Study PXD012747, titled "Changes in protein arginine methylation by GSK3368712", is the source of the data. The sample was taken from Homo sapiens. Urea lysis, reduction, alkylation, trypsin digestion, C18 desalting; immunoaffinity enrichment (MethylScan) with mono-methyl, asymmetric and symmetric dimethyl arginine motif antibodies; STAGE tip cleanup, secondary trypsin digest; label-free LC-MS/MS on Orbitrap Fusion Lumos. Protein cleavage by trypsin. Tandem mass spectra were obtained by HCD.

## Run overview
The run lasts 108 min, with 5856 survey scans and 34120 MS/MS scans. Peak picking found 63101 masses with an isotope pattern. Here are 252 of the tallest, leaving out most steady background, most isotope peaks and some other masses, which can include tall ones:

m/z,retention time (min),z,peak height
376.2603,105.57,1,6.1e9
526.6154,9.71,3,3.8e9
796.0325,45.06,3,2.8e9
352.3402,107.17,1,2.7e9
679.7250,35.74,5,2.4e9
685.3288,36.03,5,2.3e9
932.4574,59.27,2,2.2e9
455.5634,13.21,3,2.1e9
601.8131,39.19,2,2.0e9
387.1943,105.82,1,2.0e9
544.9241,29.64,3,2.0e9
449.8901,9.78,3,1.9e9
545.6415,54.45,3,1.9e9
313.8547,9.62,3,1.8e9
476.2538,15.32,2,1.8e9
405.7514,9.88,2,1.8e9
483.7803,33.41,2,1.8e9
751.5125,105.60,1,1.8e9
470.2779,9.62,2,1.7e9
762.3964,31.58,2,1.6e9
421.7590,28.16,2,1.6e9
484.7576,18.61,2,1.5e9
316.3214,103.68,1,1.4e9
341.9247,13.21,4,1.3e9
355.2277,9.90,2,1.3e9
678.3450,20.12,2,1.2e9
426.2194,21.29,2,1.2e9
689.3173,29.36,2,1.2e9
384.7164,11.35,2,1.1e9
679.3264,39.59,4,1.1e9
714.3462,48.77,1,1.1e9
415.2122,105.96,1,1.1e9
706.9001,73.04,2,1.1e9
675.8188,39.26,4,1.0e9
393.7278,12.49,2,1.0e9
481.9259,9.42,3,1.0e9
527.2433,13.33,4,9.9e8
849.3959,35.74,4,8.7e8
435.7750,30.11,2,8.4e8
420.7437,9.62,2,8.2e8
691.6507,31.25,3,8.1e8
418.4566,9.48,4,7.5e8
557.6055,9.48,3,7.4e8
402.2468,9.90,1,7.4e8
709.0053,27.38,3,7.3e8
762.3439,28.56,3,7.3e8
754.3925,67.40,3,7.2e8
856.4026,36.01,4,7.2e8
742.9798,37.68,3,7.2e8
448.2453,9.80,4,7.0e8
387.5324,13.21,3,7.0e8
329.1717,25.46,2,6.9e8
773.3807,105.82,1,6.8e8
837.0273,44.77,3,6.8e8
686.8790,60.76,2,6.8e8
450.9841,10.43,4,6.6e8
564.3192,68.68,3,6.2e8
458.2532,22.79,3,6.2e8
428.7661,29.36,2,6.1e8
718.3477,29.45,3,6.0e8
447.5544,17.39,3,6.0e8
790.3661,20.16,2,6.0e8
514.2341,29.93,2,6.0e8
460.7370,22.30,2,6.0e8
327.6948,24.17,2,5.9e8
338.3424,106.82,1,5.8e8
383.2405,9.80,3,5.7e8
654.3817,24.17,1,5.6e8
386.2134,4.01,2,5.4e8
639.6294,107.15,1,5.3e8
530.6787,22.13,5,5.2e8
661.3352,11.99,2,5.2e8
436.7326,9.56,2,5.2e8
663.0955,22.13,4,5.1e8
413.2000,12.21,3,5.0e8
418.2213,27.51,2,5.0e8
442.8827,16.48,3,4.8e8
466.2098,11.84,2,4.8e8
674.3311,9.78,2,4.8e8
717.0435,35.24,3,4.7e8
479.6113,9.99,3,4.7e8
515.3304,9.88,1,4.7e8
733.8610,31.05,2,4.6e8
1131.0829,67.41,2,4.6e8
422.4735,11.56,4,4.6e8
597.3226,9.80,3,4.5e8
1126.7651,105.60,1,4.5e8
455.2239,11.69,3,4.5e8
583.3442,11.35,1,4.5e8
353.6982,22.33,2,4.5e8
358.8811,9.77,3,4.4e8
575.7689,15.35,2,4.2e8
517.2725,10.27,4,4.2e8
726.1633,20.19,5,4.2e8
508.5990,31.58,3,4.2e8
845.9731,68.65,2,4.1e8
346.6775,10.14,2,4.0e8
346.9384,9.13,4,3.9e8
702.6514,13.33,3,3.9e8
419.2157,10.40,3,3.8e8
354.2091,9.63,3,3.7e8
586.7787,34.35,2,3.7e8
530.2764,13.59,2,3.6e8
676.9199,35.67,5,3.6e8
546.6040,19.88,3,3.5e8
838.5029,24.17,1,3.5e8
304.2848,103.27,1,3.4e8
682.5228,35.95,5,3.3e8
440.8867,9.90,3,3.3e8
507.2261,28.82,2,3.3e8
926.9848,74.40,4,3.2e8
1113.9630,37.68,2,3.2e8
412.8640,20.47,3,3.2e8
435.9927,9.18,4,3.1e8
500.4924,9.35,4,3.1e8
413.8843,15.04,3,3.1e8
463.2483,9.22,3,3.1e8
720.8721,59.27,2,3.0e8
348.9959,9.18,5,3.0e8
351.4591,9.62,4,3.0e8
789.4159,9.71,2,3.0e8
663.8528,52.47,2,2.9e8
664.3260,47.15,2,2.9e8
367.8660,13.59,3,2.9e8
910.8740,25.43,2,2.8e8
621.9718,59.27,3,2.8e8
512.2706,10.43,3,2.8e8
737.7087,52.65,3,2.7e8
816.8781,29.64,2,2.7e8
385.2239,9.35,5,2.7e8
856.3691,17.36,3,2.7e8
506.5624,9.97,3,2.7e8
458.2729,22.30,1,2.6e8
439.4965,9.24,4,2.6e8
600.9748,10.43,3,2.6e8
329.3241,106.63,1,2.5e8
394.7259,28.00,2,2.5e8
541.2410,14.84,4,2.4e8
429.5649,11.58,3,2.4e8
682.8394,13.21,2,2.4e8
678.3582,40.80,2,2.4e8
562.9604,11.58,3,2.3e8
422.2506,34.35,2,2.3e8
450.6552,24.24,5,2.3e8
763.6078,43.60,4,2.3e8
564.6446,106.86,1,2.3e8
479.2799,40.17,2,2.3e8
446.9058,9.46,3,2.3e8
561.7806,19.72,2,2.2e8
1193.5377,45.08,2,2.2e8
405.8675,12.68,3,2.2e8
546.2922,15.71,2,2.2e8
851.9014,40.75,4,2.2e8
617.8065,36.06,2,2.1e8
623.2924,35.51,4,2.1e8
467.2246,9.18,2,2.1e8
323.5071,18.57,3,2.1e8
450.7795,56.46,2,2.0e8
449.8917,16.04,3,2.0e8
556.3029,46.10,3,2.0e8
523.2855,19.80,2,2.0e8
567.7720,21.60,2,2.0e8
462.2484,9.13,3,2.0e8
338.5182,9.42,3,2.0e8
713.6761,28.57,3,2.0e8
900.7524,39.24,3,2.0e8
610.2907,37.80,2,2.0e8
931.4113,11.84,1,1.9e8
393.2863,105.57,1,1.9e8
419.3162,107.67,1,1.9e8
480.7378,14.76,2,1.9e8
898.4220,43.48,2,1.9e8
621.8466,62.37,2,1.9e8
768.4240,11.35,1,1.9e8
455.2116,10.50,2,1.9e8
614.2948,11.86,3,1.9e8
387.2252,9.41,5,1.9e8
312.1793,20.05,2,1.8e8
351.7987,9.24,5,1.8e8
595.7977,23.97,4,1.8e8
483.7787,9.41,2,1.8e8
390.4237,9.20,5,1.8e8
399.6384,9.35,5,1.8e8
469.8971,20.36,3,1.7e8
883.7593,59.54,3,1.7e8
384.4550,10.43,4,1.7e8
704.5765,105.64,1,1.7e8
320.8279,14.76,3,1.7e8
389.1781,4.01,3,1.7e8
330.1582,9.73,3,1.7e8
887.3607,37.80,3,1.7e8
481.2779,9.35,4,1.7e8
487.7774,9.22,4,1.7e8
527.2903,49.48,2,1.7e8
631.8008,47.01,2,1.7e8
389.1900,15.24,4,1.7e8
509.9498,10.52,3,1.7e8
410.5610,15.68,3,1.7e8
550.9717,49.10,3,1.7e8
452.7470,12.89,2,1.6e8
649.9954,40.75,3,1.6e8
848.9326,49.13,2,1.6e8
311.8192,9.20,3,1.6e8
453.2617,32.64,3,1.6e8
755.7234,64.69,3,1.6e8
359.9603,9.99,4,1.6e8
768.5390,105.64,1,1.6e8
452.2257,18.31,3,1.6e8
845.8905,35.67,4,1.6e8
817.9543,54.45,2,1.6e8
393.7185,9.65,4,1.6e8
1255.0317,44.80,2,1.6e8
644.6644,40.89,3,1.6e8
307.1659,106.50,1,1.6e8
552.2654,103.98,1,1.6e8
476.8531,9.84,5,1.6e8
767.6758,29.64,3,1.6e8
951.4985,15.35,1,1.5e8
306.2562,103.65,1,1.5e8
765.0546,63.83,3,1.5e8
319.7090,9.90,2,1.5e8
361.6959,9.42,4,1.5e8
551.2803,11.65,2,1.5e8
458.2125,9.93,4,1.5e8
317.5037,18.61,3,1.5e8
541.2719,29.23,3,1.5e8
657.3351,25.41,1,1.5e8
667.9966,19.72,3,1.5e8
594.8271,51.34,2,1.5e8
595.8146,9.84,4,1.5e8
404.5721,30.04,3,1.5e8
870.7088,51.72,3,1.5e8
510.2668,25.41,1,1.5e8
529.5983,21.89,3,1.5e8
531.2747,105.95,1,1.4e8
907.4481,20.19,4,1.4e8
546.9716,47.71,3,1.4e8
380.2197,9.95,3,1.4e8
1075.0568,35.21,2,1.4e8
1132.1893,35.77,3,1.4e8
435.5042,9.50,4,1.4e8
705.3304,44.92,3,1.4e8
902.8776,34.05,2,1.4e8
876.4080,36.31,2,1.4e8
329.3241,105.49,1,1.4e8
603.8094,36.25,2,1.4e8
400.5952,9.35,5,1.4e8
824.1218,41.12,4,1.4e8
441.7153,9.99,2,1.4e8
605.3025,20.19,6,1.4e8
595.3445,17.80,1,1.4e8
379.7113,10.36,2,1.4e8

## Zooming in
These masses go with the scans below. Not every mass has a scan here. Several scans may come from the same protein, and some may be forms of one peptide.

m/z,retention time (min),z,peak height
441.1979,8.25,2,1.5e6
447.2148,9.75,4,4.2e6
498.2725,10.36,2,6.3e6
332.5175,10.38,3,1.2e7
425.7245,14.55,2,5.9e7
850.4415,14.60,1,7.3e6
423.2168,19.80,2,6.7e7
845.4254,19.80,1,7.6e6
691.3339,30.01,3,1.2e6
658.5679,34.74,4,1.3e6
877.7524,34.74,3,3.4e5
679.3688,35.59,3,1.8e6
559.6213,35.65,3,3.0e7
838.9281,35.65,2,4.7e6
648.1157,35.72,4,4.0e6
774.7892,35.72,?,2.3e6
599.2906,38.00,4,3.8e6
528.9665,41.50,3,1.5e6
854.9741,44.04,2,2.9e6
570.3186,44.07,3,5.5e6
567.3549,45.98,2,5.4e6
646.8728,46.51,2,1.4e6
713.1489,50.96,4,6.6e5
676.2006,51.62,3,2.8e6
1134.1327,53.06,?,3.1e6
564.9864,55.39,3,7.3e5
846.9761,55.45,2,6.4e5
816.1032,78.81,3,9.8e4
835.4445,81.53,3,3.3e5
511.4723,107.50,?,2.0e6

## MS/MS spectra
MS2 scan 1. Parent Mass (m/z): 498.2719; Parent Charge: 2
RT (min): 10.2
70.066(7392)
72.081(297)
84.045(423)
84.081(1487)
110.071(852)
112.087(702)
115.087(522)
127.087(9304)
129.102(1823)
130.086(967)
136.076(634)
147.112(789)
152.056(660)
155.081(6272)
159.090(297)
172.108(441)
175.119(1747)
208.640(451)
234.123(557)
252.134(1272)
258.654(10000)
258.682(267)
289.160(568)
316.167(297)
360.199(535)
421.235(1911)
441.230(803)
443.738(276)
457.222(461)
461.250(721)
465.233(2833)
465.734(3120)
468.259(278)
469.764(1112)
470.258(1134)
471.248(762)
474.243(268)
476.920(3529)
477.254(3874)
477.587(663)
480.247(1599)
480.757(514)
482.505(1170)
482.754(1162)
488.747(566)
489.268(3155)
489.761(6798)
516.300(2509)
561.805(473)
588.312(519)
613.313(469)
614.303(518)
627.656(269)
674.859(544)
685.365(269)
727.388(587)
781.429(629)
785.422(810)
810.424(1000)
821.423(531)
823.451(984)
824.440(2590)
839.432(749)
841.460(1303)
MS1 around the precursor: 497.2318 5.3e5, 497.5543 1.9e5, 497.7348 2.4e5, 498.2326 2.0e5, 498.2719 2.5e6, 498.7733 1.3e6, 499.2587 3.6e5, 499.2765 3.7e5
Best hit: GPPLDGR(me)GGR
ID confidence: firm
From: Cleavage stimulation factor subunit 2 (CSTF2, P33240)
Fragment matches: P immonium at 70.066; R-17 immonium at 112.087; a2 at 127.087; b2 at 155.081; y1 at 175.119; b3-18 at 234.123; b3 at 252.134; y5^2 at 258.654; y3 at 289.160; y6^2 at 316.167; y8^2 at 421.235; y9-17^2 at 461.250; y9^2 at 469.764; b5 at 480.247; precursor-18^2 at 489.268; precursor-17^2 at 489.761; y5 at 516.300; y6-18 at 613.313; y6-17 at 614.303; y7-17 at 727.388; b9 at 821.423; y8-18 at 823.451; y8-17 at 824.440; y8 at 841.460

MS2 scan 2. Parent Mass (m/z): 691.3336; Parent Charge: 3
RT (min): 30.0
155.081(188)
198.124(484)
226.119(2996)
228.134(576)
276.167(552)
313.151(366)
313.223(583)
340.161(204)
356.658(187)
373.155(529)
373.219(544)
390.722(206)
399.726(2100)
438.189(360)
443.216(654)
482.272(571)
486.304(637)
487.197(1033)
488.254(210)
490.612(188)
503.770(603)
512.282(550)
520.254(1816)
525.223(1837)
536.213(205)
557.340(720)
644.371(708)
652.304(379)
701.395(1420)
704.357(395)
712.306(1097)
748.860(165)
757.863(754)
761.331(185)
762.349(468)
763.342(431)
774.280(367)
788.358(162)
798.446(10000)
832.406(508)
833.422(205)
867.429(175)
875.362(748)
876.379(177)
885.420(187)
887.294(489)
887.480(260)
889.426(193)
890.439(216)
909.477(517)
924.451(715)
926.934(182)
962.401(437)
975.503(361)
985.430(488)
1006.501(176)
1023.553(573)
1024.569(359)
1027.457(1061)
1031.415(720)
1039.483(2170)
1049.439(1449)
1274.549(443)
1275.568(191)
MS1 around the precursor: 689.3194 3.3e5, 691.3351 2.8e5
Best hit: NPQM(ox)PQYSSPQPGSALSPR(me)
ID confidence: good
Also possible: PNQM(ox)PQYSSPQPGSALSPR(me) (speculative)
These differ by one swap of neighbours.
From: AT-rich interactive domain-containing protein 1A (ARID1A, O14497)
Fragment matches (top candidate): int. PG at 155.081; int. PQ-28 at 198.124; int. PQ at 226.119; int. SPQ at 313.151; b3 at 340.161; int. PQM(ox) at 373.155; y3 at 373.219; y8-18^2 at 390.722; y8^2 at 399.726; y4 at 486.304; b4 at 487.197; y10-17^2 at 503.770; y10^2 at 512.282; b5-64 at 520.254; int. M(ox)PQY at 536.213; y5 at 557.340; y6 at 644.371; y7 at 701.395; b6 at 712.306; int. PQM(ox)PQY at 761.331; y8 at 798.446; b7 at 875.362; y9-17 at 909.477; b8 at 962.401; b9-64 at 985.430; y10 at 1023.553; b9-18 at 1031.415; b9 at 1049.439; b11 at 1274.549

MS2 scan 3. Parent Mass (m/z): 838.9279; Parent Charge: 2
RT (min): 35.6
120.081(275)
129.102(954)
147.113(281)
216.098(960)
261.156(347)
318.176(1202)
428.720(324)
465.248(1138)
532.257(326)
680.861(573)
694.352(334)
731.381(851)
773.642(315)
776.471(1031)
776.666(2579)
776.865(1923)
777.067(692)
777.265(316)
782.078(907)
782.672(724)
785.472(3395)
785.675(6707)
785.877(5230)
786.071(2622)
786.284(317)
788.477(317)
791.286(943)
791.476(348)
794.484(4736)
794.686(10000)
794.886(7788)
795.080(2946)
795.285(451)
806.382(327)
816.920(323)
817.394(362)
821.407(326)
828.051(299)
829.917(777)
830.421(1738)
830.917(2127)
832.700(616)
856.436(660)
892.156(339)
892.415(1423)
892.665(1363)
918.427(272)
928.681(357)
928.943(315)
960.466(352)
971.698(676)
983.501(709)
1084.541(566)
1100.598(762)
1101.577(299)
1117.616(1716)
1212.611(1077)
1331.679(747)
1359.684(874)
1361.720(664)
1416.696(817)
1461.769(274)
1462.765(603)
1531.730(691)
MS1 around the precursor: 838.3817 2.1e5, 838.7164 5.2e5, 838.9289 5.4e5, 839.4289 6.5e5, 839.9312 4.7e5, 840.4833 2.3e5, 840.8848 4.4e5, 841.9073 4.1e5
Best hit: SQTGWPR(me)GVTQFGNK
ID confidence: firm
From: Cleavage and polyadenylation specificity factor subunit 5 (NUDT21, O43809)
Fragment matches: F immonium at 120.081; y1-18 at 129.102; y1 at 147.113; b2 at 216.098; y2 at 261.156; y3 at 318.176; y4 at 465.248; y12^2 at 680.861; y6 at 694.352; y13^2 at 731.381; precursor-18^2 at 829.917; precursor-17^2 at 830.421; precursor-17^2 M+1 at 830.917; b9 at 983.501; b10 at 1084.541; y10-17 at 1100.598; y10 at 1117.616; b11 at 1212.611; a12 at 1331.679; b12 at 1359.684; b13 at 1416.696; y13 at 1461.769

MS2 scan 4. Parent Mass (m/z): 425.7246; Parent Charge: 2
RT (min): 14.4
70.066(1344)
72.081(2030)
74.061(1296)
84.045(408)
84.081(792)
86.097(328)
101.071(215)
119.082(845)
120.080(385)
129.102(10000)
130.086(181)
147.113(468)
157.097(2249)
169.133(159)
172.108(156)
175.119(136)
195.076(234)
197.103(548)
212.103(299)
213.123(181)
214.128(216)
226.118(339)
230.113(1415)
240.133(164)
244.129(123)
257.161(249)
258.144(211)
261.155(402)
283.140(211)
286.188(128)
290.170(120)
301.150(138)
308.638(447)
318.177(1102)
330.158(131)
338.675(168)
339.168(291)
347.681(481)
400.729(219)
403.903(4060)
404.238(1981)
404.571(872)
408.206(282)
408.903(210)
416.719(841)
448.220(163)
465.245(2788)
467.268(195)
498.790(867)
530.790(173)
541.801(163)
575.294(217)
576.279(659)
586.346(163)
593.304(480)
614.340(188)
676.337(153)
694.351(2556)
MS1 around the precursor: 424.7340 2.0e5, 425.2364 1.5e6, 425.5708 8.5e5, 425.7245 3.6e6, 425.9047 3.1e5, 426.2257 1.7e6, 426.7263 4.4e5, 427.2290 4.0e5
Against scan 3, this peptide measures about 826.41 Da lighter. Recurring here: that scan's y1, y2, y3, y4 and y6. Moved by the same mass: scan 3's b9 to 157.097 (b2 here).
Best hit: GVTQFGNK
ID confidence: firm
From: Cleavage and polyadenylation specificity factor subunit 5 (NUDT21, O43809)
Fragment matches: V immonium at 72.081; T immonium at 74.061; Q-17 immonium at 84.045; K-17 immonium at 84.081; Q immonium at 101.071; F immonium at 120.080; a2 at 129.102; y1-17 at 130.086; y1 at 147.113; b2 at 157.097; int. TQ-18 at 212.103; int. TQ at 230.113; b3-18 at 240.133; y2-17 at 244.129; b3 at 258.144; y2 at 261.155; y3-17 at 301.150; y3 at 318.177; y6-18^2 at 338.675; y6-17^2 at 339.168; y6^2 at 347.681; precursor-18^2 at 416.719; y4-17 at 448.220; y4 at 465.245; y5-17 at 576.279; y5 at 593.304; y6-18 at 676.337; y6 at 694.351

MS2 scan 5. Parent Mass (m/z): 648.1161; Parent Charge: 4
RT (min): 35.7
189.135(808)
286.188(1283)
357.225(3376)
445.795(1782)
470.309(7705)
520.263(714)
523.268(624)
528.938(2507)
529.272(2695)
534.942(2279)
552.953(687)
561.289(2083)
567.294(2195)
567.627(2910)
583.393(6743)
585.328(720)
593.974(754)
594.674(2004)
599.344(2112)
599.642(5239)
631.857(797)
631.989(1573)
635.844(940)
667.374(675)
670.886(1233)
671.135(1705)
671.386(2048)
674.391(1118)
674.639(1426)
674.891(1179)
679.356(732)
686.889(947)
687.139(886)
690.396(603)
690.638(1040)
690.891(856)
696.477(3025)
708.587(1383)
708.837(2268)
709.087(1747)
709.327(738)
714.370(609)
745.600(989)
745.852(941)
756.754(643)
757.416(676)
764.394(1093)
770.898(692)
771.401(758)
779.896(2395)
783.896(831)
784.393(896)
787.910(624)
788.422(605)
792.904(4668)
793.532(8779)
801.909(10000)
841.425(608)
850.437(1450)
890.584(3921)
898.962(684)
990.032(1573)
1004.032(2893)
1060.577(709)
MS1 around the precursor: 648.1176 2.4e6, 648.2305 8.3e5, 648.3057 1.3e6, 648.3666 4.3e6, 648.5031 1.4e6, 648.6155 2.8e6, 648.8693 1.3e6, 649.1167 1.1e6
Best hit: GAQQIHSIR(me)QHSSTGPPPLLLAPR(me)
ID confidence: speculative
From: Transcriptional repressor p66-alpha (GATAD2A, Q86YP4), if the peptide is right
Fragment matches: y1 at 189.135; y2 at 286.188; y3 at 357.225; y8^2 at 445.795; y4 at 470.309; b15^3 at 534.942; b16^3 at 567.294; b16^3 M+1 at 567.627; y5 at 583.393; b17^3 at 599.642; b18^3 at 631.989; b11^2 at 635.844; b12^2 at 679.356; y6 at 696.477; b14-18^2 at 764.394; b15-18^2 at 792.904; y7 at 793.532; b15^2 at 801.909; b16-18^2 at 841.425; b16^2 at 850.437; y8 at 890.584; b17^2 at 898.962; b19^2 at 1004.032; b20^2 at 1060.577

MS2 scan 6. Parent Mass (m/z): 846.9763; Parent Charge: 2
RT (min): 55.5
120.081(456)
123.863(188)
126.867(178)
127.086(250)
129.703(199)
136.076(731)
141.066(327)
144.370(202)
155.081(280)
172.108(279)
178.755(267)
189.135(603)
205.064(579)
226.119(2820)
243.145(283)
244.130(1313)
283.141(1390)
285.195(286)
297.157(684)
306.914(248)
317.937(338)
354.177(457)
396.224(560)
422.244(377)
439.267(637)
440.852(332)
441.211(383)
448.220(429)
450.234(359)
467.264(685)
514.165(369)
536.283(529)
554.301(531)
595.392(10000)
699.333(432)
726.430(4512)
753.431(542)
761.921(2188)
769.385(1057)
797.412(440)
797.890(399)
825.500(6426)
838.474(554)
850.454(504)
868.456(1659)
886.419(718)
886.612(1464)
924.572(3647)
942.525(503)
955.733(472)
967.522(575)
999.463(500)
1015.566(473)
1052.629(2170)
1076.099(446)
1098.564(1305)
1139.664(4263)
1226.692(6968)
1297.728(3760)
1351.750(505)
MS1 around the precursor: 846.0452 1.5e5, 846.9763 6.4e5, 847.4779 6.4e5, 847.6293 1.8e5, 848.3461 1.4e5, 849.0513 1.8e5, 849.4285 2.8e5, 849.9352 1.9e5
Best hit: LGPQASSQVVMPPLVR(me)
ID confidence: firm
From: Transcriptional repressor p66-alpha (GATAD2A, Q86YP4)
Fragment matches: int. GP-28 at 127.086; int. GP at 155.081; y1-17 at 172.108; y1 at 189.135; int. PQ at 226.119; int. GPQ at 283.141; int. PQA at 297.157; int. GPQA at 354.177; b4 at 396.224; a5 at 439.267; b5-17 at 450.234; b5 at 467.264; b6-18 at 536.283; b6 at 554.301; y5 at 595.392; y6 at 726.430; y14^2 at 761.921; b8 at 769.385; y7 at 825.500; precursor-17^2 at 838.474; b9-18 at 850.454; b9 at 868.456; y8 at 924.572; b10 at 967.522; y9 at 1052.629; b11 at 1098.564; y10 at 1139.664; y11 at 1226.692; y12 at 1297.728

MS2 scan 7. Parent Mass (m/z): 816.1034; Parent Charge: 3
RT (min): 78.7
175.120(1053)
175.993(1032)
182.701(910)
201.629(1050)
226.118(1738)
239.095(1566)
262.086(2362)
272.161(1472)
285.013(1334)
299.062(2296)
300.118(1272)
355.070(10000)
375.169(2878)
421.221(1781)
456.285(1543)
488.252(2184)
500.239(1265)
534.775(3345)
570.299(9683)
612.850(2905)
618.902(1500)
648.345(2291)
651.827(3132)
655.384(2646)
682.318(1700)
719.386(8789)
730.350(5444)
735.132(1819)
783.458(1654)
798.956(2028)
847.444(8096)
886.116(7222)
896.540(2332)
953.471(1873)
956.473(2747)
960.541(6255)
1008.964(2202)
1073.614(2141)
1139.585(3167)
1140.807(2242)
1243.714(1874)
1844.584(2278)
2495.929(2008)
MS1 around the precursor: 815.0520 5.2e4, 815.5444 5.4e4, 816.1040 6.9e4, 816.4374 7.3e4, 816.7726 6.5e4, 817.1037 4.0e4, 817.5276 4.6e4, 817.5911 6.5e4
Best hit: NM(ox)LLQNPQLAYALLQAQVVM(ox)R
ID confidence: firm
From: Cleavage stimulation factor subunit 2 (CSTF2, P33240) (or a close relative)
Fragment matches: y1 at 175.120; b2 at 262.086; b3 at 375.169; y3 at 421.221; b4 at 488.252; y5 at 648.345; y6-64 at 655.384; y6 at 719.386; b6 at 730.350; y7 at 847.444; y8 at 960.541; y9 at 1073.614; b10 at 1139.585; y11-64 at 1243.714

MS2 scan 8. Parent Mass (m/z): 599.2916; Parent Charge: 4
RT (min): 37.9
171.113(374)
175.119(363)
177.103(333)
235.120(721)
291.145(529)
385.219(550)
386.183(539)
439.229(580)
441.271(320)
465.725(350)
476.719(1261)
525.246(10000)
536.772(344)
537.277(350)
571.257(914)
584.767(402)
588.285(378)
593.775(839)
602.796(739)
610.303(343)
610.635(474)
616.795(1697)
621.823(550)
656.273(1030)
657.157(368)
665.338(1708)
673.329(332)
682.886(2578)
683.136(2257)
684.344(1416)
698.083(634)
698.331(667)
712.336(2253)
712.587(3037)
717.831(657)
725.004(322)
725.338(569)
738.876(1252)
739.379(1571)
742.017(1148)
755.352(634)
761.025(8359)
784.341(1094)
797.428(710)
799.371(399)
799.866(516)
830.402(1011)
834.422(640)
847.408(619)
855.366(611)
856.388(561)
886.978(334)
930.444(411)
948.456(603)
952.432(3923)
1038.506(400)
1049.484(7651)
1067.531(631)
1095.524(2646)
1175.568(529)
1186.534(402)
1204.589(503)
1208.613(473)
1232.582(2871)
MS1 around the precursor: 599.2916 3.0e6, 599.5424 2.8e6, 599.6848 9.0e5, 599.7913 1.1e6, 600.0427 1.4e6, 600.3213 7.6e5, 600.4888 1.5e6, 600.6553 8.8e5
Best hit: IGGGR(me)GGDLYTFHPPAGAGC(cam)TYR
ID confidence: firm
From: Transcription factor 19 (TCF19, Q9Y242)
Fragment matches: b2 at 171.113; y1 at 175.119; int. HP at 235.120; int. TFH at 386.183; y3 at 439.229; y9^2 at 476.719; y10^2 at 525.246; y11-18^2 at 584.767; y11^2 at 593.775; b13^2 at 673.329; b8 at 684.344; y13^2 at 717.831; y21^3 at 742.017; y22^3 at 761.025; y7 at 784.341; b9 at 797.428; y14^2 at 799.371; y14^2 M+1 at 799.866; b17^2 at 834.422; y9 at 952.432; y10 at 1049.484; y11 at 1186.534; b12 at 1208.613

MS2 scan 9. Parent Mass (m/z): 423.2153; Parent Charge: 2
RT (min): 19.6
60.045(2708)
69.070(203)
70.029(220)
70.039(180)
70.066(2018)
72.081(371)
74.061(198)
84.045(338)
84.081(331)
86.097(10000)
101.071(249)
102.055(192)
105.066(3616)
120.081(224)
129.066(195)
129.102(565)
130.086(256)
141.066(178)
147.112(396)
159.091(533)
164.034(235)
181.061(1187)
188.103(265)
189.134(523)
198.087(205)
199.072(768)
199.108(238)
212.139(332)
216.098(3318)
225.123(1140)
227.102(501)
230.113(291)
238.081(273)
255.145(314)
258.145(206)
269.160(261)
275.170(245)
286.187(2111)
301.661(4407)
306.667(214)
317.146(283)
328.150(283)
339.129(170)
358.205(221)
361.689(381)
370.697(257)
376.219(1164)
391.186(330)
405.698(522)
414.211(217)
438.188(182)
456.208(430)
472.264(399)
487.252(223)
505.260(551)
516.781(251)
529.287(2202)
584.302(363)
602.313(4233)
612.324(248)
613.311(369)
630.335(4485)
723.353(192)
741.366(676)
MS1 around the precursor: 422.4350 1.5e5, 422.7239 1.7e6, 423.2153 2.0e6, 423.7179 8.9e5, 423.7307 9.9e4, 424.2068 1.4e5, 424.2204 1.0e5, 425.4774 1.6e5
Compared with scan 3, the neutral mass is about 831.43 Da lighter. Shared peaks include scan 3's b2. Shifted by that mass: scan 3's y10 to 286.187 (y2 here), y13 to 630.335 (y5 here).
Best hit: SQTGWPR(me)
ID confidence: firm
From: Cleavage and polyadenylation specificity factor subunit 5 (NUDT21, O43809)
Fragment matches: a1 at 60.045; P immonium at 70.066; T immonium at 74.061; Q-17 immonium at 84.045; Q immonium at 101.071; W immonium at 159.091; a2 at 188.103; y1 at 189.134; b2-18 at 198.087; b2-17 at 199.072; b2 at 216.098; y2-17 at 269.160; y2 at 286.187; y5-18^2 at 306.667; b3 at 317.146; y6-18^2 at 370.697; precursor-18^2 at 414.211; y3 at 472.264; y4 at 529.287; y5-18 at 612.324; y5-17 at 613.311; y5 at 630.335; y6-17 at 741.366

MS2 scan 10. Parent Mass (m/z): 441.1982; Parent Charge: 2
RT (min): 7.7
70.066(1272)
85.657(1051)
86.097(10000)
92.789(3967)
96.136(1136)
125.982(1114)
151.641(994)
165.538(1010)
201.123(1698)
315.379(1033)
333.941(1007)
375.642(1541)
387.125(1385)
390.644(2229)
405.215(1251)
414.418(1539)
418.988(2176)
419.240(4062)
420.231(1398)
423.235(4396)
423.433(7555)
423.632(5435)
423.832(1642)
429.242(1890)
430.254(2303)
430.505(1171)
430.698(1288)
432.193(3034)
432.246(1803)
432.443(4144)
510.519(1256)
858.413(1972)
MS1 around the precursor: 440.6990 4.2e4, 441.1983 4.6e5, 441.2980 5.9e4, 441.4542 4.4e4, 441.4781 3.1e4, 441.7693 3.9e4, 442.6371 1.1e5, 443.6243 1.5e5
Best hit: none found

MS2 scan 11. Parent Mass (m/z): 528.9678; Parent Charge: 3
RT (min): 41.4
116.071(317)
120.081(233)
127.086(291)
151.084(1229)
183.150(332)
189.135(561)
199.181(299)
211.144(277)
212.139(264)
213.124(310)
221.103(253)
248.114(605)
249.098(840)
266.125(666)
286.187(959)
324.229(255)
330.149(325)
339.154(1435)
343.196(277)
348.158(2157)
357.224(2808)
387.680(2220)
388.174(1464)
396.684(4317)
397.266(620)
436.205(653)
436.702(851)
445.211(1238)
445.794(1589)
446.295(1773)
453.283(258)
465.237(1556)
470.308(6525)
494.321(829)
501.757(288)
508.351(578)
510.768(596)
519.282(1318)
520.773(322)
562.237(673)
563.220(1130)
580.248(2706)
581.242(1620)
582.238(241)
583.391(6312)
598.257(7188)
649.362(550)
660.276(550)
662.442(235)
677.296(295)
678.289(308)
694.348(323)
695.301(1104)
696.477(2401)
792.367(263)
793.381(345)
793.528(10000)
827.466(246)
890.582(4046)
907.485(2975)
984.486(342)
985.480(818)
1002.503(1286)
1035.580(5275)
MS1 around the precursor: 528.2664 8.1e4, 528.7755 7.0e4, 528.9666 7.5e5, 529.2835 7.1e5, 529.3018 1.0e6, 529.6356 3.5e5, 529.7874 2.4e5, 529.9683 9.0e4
Best hit: QHSSTGPPPLLLAPR(me)
ID confidence: firm
From: Transcriptional repressor p66-alpha (GATAD2A, Q86YP4)
Fragment matches: int. PL-28 at 183.150; y1 at 189.135; int. PL at 211.144; b2-18 at 248.114; b2-17 at 249.098; b2 at 266.125; y2 at 286.187; int. PLL at 324.229; b7-18^2 at 339.154; b7^2 at 348.158; y3 at 357.224; b8-18^2 at 387.680; b8-17^2 at 388.174; b8^2 at 396.684; y7^2 at 397.266; b9-18^2 at 436.205; b9-17^2 at 436.702; b9^2 at 445.211; y8^2 at 445.794; y8^2 M+1 at 446.295; y4-17 at 453.283; y4 at 470.308; y9^2 at 494.321; b10^2 at 501.757; int. PLLLA at 508.351; b6-18 at 580.248; y5 at 583.391; b6 at 598.257; b7-18 at 677.296; b7-17 at 678.289; y6 at 696.477; b8 at 792.367; y7 at 793.528; y8 at 890.582; b10-18 at 984.486; b10-17 at 985.480; b10 at 1002.503

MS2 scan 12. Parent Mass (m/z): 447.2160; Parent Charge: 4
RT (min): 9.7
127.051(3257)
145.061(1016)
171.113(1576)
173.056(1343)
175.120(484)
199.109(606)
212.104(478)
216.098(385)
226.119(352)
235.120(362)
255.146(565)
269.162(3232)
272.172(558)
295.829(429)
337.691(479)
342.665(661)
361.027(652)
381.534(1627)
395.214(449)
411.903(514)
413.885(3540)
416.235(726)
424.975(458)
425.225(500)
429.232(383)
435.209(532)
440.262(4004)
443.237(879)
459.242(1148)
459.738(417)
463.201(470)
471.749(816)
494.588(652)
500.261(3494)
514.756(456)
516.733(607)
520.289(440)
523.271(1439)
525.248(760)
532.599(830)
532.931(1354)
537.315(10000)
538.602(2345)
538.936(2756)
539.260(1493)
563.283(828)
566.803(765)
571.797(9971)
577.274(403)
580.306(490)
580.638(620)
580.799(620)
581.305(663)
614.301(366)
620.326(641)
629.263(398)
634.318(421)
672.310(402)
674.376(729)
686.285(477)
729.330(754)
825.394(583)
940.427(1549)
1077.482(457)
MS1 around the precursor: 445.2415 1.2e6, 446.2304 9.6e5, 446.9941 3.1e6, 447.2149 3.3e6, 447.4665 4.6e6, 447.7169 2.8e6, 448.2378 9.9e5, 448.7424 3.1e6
Best hit: GDDGR(me)GGGTGGPNHPPAPR
ID confidence: firm
From: Protein PRRC2A (PRRC2A, P48634)
Fragment matches: a2 at 145.061; b2 at 173.056; y1 at 175.120; int. GGP at 212.104; int. GGT at 216.098; y2-17 at 255.146; y5^2 at 269.162; y2 at 272.172; y8^3 at 295.829; y6^2 at 337.691; y4 at 440.262; y8^2 at 443.237; y9^2 at 471.749; y10^2 at 500.261; y5-17 at 520.289; y5 at 537.315; y17^3 at 538.602; y17^3 M+1 at 538.936; b7 at 629.263; y6 at 674.376; b8 at 686.285

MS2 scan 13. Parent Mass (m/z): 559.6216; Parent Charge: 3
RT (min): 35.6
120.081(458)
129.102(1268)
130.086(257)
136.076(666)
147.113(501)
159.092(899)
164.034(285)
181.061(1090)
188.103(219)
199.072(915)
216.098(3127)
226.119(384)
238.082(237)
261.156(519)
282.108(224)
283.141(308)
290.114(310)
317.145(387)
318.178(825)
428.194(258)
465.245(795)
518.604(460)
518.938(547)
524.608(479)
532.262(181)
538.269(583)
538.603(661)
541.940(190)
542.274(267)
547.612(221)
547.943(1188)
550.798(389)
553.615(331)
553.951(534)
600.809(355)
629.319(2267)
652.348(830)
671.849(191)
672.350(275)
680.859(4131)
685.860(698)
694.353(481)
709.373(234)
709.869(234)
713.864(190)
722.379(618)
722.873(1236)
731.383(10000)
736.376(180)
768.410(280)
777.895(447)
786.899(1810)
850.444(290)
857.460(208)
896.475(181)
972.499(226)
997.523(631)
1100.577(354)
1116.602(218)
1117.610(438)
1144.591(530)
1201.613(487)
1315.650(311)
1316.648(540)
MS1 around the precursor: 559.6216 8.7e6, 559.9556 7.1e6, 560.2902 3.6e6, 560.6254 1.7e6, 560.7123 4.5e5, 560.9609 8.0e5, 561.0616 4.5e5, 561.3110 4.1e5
The same neutral mass as scan 3, at another charge and at about the same time. Recurring here: scan 3's y1, y2, y3, y4, y6, y10, y12^2 and y13^2.
Best hit: SQTGWPR(me)GVTQFGNK
ID confidence: firm
From: Cleavage and polyadenylation specificity factor subunit 5 (NUDT21, O43809)
Fragment matches: F immonium at 120.081; y1-18 at 129.102; y1-17 at 130.086; y1 at 147.113; W immonium at 159.092; a2 at 188.103; b2-17 at 199.072; b2 at 216.098; y2 at 261.156; b3 at 317.145; y3 at 318.178; y4 at 465.245; y10-17^2 at 550.798; precursor-18^3 at 553.615; precursor-17^3 at 553.951; y11^2 at 652.348; y12-18^2 at 671.849; y12-17^2 at 672.350; y12^2 at 680.859; y6 at 694.353; y13-18^2 at 722.379; y13-17^2 at 722.873; y13^2 at 731.383; y14-17^2 at 786.899; y8 at 850.444; y10-17 at 1100.577; y10 at 1117.610

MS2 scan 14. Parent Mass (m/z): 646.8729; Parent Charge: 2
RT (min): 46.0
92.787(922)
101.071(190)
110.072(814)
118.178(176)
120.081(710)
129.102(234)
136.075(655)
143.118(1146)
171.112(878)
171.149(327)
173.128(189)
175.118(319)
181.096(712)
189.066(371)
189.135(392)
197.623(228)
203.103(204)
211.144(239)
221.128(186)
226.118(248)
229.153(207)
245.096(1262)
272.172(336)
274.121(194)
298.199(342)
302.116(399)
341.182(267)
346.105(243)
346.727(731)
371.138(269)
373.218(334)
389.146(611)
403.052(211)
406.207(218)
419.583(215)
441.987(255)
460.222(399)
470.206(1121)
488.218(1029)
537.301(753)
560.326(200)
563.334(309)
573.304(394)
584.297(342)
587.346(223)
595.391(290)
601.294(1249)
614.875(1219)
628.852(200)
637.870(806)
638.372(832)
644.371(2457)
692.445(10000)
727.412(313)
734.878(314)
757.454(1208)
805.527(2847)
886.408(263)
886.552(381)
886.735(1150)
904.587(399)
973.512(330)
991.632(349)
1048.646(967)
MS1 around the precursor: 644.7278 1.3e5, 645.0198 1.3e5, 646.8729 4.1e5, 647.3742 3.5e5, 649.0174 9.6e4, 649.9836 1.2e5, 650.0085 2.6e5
Best hit: M(ox)PGSVIPPPLVR(me)
ID confidence: firm
From: Transcriptional repressor p66-alpha (GATAD2A, Q86YP4)
Fragment matches: b2-64 at 181.096; y1 at 189.135; int. IP at 211.144; b2 at 245.096; a3 at 274.121; b3 at 302.116; int. PGSV at 341.182; y6^2 at 346.727; b4-18 at 371.138; b4 at 389.146; a5 at 460.222; b5-18 at 470.206; b5 at 488.218; b6-64 at 537.301; a6 at 573.304; y5 at 595.391; b6 at 601.294; precursor-64^2 at 614.875; precursor-18^2 at 637.870; precursor-17^2 at 638.372; y6 at 692.445; y7 at 805.527; y8 at 904.587; y9 at 991.632; y10 at 1048.646

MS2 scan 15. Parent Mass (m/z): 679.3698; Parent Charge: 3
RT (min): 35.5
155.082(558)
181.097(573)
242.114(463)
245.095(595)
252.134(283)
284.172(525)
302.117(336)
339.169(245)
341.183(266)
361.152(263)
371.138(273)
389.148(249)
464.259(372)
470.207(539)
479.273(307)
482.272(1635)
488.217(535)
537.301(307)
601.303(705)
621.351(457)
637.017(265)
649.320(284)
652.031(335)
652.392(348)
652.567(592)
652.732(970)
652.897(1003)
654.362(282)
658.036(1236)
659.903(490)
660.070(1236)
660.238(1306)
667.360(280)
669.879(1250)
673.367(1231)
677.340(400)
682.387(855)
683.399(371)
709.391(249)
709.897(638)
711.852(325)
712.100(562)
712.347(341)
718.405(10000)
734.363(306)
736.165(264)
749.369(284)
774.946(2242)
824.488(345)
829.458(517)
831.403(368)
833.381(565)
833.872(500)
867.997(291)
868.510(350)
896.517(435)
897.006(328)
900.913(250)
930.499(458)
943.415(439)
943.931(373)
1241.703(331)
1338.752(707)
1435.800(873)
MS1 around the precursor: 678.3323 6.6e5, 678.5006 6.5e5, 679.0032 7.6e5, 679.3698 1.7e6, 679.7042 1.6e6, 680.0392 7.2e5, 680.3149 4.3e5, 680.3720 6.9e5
Against scan 14, this peptide measures about 743.36 Da heavier. Shared peaks include that scan's b2, b3, b4, b5 and b6. Shifted by that mass, divided by the ion's charge: that scan's y5 to 1338.752 (y13 here), y6 to 1435.800 (y14 here), y6^2 to 718.405 (y14^2 here).
Best hit: M(ox)PGSVIPPPLVR(me)GGQQASSK
ID confidence: good
From: Transcriptional repressor p66-alpha (GATAD2A, Q86YP4)
Fragment matches: int. PG at 155.082; b2-64 at 181.097; int. PGS at 242.114; b2 at 245.095; b3 at 302.117; int. PGSV at 341.183; a4 at 361.152; b4-18 at 371.138; b4 at 389.148; b5-18 at 470.207; b5 at 488.217; b6-64 at 537.301; b6 at 601.303; y12^2 at 621.351; precursor-64^3 at 658.036; y13^2 at 669.879; precursor-18^3 at 673.367; y14-17^2 at 709.897; y14^2 at 718.405; y15^2 at 774.946; y16^2 at 824.488; y17^2 at 867.997; y12 at 1241.703; y13 at 1338.752; y14 at 1435.800

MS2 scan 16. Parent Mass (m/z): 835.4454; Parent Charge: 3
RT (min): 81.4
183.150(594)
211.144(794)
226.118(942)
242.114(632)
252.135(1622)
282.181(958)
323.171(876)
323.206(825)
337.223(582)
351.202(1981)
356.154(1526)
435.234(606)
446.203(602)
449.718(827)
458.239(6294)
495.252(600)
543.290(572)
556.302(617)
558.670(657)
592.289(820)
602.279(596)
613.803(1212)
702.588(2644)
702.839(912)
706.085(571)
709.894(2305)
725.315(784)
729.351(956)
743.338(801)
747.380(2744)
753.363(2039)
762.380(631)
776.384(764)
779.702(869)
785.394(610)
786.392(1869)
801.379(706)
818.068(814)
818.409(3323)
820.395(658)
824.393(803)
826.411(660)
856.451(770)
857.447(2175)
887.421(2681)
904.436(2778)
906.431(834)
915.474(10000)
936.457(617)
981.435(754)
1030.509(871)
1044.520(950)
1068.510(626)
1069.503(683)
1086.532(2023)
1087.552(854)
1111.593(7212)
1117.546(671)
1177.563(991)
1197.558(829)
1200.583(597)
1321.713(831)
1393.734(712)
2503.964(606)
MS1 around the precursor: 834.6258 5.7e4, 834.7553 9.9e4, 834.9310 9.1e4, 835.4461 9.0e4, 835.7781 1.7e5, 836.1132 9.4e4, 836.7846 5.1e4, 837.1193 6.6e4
Best hit: LAFSDDLGPLGPPLPVPAC(cam)SLTPR(me)
ID confidence: good
From: Probable ribonuclease ZC3H12D (ZC3H12D, A2A288)
Fragment matches: int. PL-28 at 183.150; int. PL at 211.144; int. GPP at 252.135; y8-17^2 at 449.718; y8^2 at 458.239; y10^2 at 556.302; y13^2 at 709.894; y6 at 747.380; b7 at 762.380; b8-18 at 801.379; y7 at 818.409; y8 at 915.474; b11 at 1086.532; y10 at 1111.593; y12 at 1321.713; b14 at 1393.734

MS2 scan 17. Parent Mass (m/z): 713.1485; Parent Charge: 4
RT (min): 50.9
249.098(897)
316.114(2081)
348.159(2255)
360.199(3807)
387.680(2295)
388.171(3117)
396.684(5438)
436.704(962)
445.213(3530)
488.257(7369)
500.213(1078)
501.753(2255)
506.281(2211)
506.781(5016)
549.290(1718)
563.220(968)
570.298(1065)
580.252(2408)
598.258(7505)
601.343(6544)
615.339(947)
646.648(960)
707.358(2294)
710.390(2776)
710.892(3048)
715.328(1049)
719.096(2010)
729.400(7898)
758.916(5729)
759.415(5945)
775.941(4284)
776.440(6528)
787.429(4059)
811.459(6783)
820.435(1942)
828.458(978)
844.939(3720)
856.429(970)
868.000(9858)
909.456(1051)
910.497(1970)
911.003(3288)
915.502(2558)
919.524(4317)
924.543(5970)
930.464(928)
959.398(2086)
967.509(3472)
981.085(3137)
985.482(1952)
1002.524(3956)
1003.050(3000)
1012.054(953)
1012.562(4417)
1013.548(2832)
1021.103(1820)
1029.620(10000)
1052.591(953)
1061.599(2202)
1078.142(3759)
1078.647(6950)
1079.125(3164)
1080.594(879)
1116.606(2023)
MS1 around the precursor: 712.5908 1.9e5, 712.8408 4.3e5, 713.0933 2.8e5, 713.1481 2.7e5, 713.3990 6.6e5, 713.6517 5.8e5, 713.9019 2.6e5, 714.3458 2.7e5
Against scan 11, this peptide measures about 1264.68 Da heavier. The peaks in common include that scan's b6, b7^2, b8^2, b9^2 and b10^2. Moved by the same mass, divided by the ion's charge: that scan's y7^2 to 1029.620 (y19^2 here), y8^2 to 1078.142 (y20^2 here).
Best hit: QHSSTGPPPLLLAPR(me2)ASVPSVQIQGQR
ID confidence: good
From: Transcriptional repressor p66-alpha (GATAD2A, Q86YP4)
Fragment matches: b2-17 at 249.098; b7^2 at 348.159; y3 at 360.199; b8-18^2 at 387.680; b8-17^2 at 388.171; b8^2 at 396.684; b9-17^2 at 436.704; b9^2 at 445.213; y4 at 488.257; b10^2 at 501.753; y9^2 at 506.781; b11-18^2 at 549.290; b6-18 at 580.252; b6 at 598.258; y5 at 601.343; y20^3 at 719.096; y6 at 729.400; y14^2 at 775.941; y14^2 M+1 at 776.440; y15^2 at 811.459; y16^2 at 868.000; b18-17^2 at 911.003; y8 at 915.502; b18^2 at 919.524; y17^2 at 924.543; y18^2 at 981.085; b10-17 at 985.482; b20-17^2 at 1003.050; y9 at 1012.562; y19-17^2 at 1021.103; y19^2 at 1029.620; b21-17^2 at 1052.591; y20^2 at 1078.142; y20^2 M+1 at 1078.647; b22-17^2 at 1116.606

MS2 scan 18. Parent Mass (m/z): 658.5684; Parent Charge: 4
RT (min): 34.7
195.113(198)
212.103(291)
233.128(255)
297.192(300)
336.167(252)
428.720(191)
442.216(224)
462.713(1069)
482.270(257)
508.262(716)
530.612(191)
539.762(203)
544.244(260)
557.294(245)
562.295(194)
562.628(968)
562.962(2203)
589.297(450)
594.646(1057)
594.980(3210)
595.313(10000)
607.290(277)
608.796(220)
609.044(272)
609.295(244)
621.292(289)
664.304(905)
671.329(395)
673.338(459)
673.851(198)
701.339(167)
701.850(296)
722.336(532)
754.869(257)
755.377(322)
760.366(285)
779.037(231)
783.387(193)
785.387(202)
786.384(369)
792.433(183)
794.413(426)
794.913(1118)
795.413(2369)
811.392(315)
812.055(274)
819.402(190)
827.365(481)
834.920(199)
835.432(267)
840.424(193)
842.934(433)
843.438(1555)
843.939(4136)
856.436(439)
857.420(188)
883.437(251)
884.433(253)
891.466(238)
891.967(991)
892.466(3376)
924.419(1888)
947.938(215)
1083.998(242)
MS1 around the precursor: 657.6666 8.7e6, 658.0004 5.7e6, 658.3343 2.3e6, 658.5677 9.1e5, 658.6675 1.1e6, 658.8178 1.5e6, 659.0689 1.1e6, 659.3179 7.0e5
Best hit: AAGPGLGNVAM(ox)GPR(me)QHYPYGGPYDR
ID confidence: good
From: AT-rich interactive domain-containing protein 1A (ARID1A, O14497)
Fragment matches: b5-18 at 336.167; y8^2 at 462.713; y9^2 at 544.244; y22^4 at 608.796; y22^4 M+1 at 609.044; y22^4 M+2 at 609.295; b8-17 at 621.292; y6 at 664.304; y19^3 at 722.336; y21^3 at 779.037; y22^3 at 811.392; y7 at 827.365; b11-64 at 891.466; y8 at 924.419; y16^2 at 947.938

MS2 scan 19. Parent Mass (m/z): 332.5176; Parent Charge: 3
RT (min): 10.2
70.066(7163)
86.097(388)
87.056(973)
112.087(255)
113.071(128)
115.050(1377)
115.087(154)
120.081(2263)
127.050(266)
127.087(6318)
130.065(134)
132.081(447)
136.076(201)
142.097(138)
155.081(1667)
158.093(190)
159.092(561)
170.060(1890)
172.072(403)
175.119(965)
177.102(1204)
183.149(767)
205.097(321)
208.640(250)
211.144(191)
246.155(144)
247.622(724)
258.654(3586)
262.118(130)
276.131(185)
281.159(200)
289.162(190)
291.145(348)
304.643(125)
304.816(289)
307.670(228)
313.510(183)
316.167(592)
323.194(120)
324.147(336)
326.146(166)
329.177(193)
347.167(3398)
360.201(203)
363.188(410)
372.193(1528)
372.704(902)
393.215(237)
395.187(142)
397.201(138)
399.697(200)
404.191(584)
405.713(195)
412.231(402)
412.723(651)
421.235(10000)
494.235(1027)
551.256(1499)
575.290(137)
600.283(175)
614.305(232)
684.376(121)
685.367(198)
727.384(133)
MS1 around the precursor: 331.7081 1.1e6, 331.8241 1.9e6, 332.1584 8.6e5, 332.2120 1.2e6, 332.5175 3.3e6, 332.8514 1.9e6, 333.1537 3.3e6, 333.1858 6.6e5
The same neutral mass as scan 1, in a different charge state and at about the same time. The peaks in common include scan 1's b2, y1, y3, y5^2, y6^2 and y8^2.
Best hit: GPPLDGR(me)GGR
ID confidence: firm
From: Cleavage stimulation factor subunit 2 (CSTF2, P33240)
Fragment matches: P immonium at 70.066; L/I immonium at 86.097; int. GG-28 at 87.056; R-17 immonium at 112.087; int. GG at 115.050; a2 at 127.087; b2 at 155.081; y1-17 at 158.093; y1 at 175.119; int. PL-28 at 183.149; int. PL at 211.144; y5^2 at 258.654; y8^3 at 281.159; y3 at 289.162; y9^3 at 313.510; y6^2 at 316.167; y8-18^2 at 412.231; y8-17^2 at 412.723; y8^2 at 421.235; y6-17 at 614.305; y7-17 at 727.384

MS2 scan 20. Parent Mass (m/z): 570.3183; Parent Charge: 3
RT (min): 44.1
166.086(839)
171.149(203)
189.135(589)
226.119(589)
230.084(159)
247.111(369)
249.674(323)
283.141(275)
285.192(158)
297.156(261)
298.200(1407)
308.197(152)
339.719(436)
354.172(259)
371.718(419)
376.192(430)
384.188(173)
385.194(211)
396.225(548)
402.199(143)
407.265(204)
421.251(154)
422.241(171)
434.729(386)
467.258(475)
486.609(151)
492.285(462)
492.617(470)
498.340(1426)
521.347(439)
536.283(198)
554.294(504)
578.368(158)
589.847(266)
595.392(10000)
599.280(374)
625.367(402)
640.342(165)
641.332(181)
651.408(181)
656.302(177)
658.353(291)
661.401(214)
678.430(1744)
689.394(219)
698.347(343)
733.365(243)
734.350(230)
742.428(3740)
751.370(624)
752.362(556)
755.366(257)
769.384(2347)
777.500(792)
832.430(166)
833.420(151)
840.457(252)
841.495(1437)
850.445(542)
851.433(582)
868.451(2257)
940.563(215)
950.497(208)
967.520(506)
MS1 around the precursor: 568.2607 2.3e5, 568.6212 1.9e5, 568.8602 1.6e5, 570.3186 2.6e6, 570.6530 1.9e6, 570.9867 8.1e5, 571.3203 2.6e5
Compared with scan 6, this peptide measures about 16.00 Da heavier. Recurring here: scan 6's b4, b5, b6, b8, b9, b10, y1 and y5. Moved by the same mass: scan 6's y6 to 742.428, y7 to 841.495, y8 to 940.563.
Best hit: LGPQASSQVVM(ox)PPLVR(me)
ID confidence: firm
From: Transcriptional repressor p66-alpha (GATAD2A, Q86YP4)
Fragment matches: y1 at 189.135; int. PQ at 226.119; int. VM(ox) at 247.111; y4^2 at 249.674; int. GPQ at 283.141; int. PQA at 297.156; y5^2 at 298.200; int. PPL at 308.197; y6-64^2 at 339.719; y6^2 at 371.718; int. PQAS at 384.188; b4 at 396.225; int. SSQV at 402.199; int. PPLV at 407.265; y7^2 at 421.251; b5 at 467.258; y4 at 498.340; b6-18 at 536.283; b6 at 554.294; y5-17 at 578.368; y5 at 595.392; int. PQASSQ at 599.280; y6-64 at 678.430; y6 at 742.428; b8-18 at 751.370; b8-17 at 752.362; b8 at 769.384; y7-64 at 777.500; a9 at 840.457; y7 at 841.495; b9-18 at 850.445; b9-17 at 851.433; b9 at 868.451; y8 at 940.563; b10-17 at 950.497; b10 at 967.520

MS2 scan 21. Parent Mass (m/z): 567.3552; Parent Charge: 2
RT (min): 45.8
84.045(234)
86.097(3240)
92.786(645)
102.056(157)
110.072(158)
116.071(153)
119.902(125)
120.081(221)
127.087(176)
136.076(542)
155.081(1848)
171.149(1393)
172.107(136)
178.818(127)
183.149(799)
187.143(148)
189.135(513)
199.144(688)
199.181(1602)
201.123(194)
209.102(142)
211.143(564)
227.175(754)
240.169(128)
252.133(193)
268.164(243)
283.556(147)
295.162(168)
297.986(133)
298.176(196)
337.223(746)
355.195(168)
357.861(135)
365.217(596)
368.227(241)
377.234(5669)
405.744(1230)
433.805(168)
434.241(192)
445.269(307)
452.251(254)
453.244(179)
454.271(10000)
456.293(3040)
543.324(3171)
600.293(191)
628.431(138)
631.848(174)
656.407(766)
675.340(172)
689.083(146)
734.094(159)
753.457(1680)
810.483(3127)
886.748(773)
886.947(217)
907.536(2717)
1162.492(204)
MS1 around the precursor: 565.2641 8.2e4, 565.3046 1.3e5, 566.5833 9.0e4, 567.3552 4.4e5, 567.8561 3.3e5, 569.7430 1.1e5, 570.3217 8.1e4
Best hit: LIPGPLSPVAR(me)
ID confidence: firm
From: Protein PRRC2A (PRRC2A, P48634)
Fragment matches: L/I immonium at 86.097; int. PG-28 at 127.087; int. PG at 155.081; y1-17 at 172.107; int. IP-28 at 183.149; y1 at 189.135; a2 at 199.181; int. LS at 201.123; int. IP at 211.143; b2 at 227.175; int. PGP at 252.133; int. IPG at 268.164; int. PLS at 298.176; int. GPLS at 355.195; int. IPGP at 365.217; y7-18^2 at 368.227; y7^2 at 377.234; y8^2 at 405.744; y9-18^2 at 445.269; int. PGPLS at 452.251; y9^2 at 454.271; y4 at 456.293; y5 at 543.324; y6 at 656.407; y7 at 753.457; y8 at 810.483; y9 at 907.536

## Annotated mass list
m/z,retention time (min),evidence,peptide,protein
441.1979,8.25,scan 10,unlabelled,-
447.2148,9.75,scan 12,GDDGR(me)GGGTGGPNHPPAPR,PRRC2A
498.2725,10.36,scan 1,GPPLDGR(me)GGR,CSTF2
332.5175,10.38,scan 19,GPPLDGR(me)GGR,CSTF2
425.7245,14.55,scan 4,GVTQFGNK,NUDT21
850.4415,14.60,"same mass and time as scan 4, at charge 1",GVTQFGNK,NUDT21
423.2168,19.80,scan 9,SQTGWPR(me),NUDT21
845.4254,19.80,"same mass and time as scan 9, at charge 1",SQTGWPR(me),NUDT21
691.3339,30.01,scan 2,NPQM(ox)PQYSSPQPGSALSPR(me),ARID1A
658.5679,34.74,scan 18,AAGPGLGNVAM(ox)GPR(me)QHYPYGGPYDR,ARID1A
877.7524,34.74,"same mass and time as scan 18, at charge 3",AAGPGLGNVAM(ox)GPR(me)QHYPYGGPYDR,ARID1A
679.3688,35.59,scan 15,M(ox)PGSVIPPPLVR(me)GGQQASSK,GATAD2A
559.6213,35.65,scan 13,SQTGWPR(me)GVTQFGNK,NUDT21
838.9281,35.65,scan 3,SQTGWPR(me)GVTQFGNK,NUDT21
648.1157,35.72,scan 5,GAQQIHSIR(me)QHSSTGPPPLLLAPR(me) (only a guess),"GATAD2A, if the peptide is right"
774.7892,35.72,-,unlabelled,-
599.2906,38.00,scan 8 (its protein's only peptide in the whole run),IGGGR(me)GGDLYTFHPPAGAGC(cam)TYR,TCF19 (rests on one peptide)
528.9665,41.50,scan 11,QHSSTGPPPLLLAPR(me),GATAD2A
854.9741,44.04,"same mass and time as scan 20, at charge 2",LGPQASSQVVM(ox)PPLVR(me),GATAD2A
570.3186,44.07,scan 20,LGPQASSQVVM(ox)PPLVR(me),GATAD2A
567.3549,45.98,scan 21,LIPGPLSPVAR(me),PRRC2A
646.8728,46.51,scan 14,M(ox)PGSVIPPPLVR(me),GATAD2A
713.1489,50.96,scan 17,QHSSTGPPPLLLAPR(me2)ASVPSVQIQGQR,GATAD2A
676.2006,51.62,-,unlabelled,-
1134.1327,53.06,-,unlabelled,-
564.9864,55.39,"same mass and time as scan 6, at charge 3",LGPQASSQVVMPPLVR(me),GATAD2A
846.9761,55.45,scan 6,LGPQASSQVVMPPLVR(me),GATAD2A
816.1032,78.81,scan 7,NM(ox)LLQNPQLAYALLQAQVVM(ox)R,CSTF2 (or a close relative)
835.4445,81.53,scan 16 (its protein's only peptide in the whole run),LAFSDDLGPLGPPLPVPAC(cam)SLTPR(me),ZC3H12D (rests on one peptide)
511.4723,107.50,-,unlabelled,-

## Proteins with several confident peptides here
- Scans 1, 7 and 19: 2 peptides of Cleavage stimulation factor subunit 2 (CSTF2, P33240). These scans cover residues 160-180 and 396-405 of its 577 residues. 1 of the peptides could also come from a close relative.
- Scans 2 and 18: 2 peptides of AT-rich interactive domain-containing protein 1A (ARID1A, O14497). These scans cover residues 756-774 and 1263-1287 of its 2285 residues.
- Scans 3, 4, 9 and 13: 3 peptides of Cleavage and polyadenylation specificity factor subunit 5 (NUDT21, O43809). These scans cover residues 9-23 of its 227 residues.
- Scans 6, 11, 14, 15, 17 and 20: 5 peptides of Transcriptional repressor p66-alpha (GATAD2A, Q86YP4). These scans cover residues 214-249 and 259-285 of its 633 residues. Scan 5 may belong here too.
- Scans 12 and 21: 2 peptides of Protein PRRC2A (PRRC2A, P48634). These scans cover residues 1062-1080 and 1213-1223 of its 2157 residues.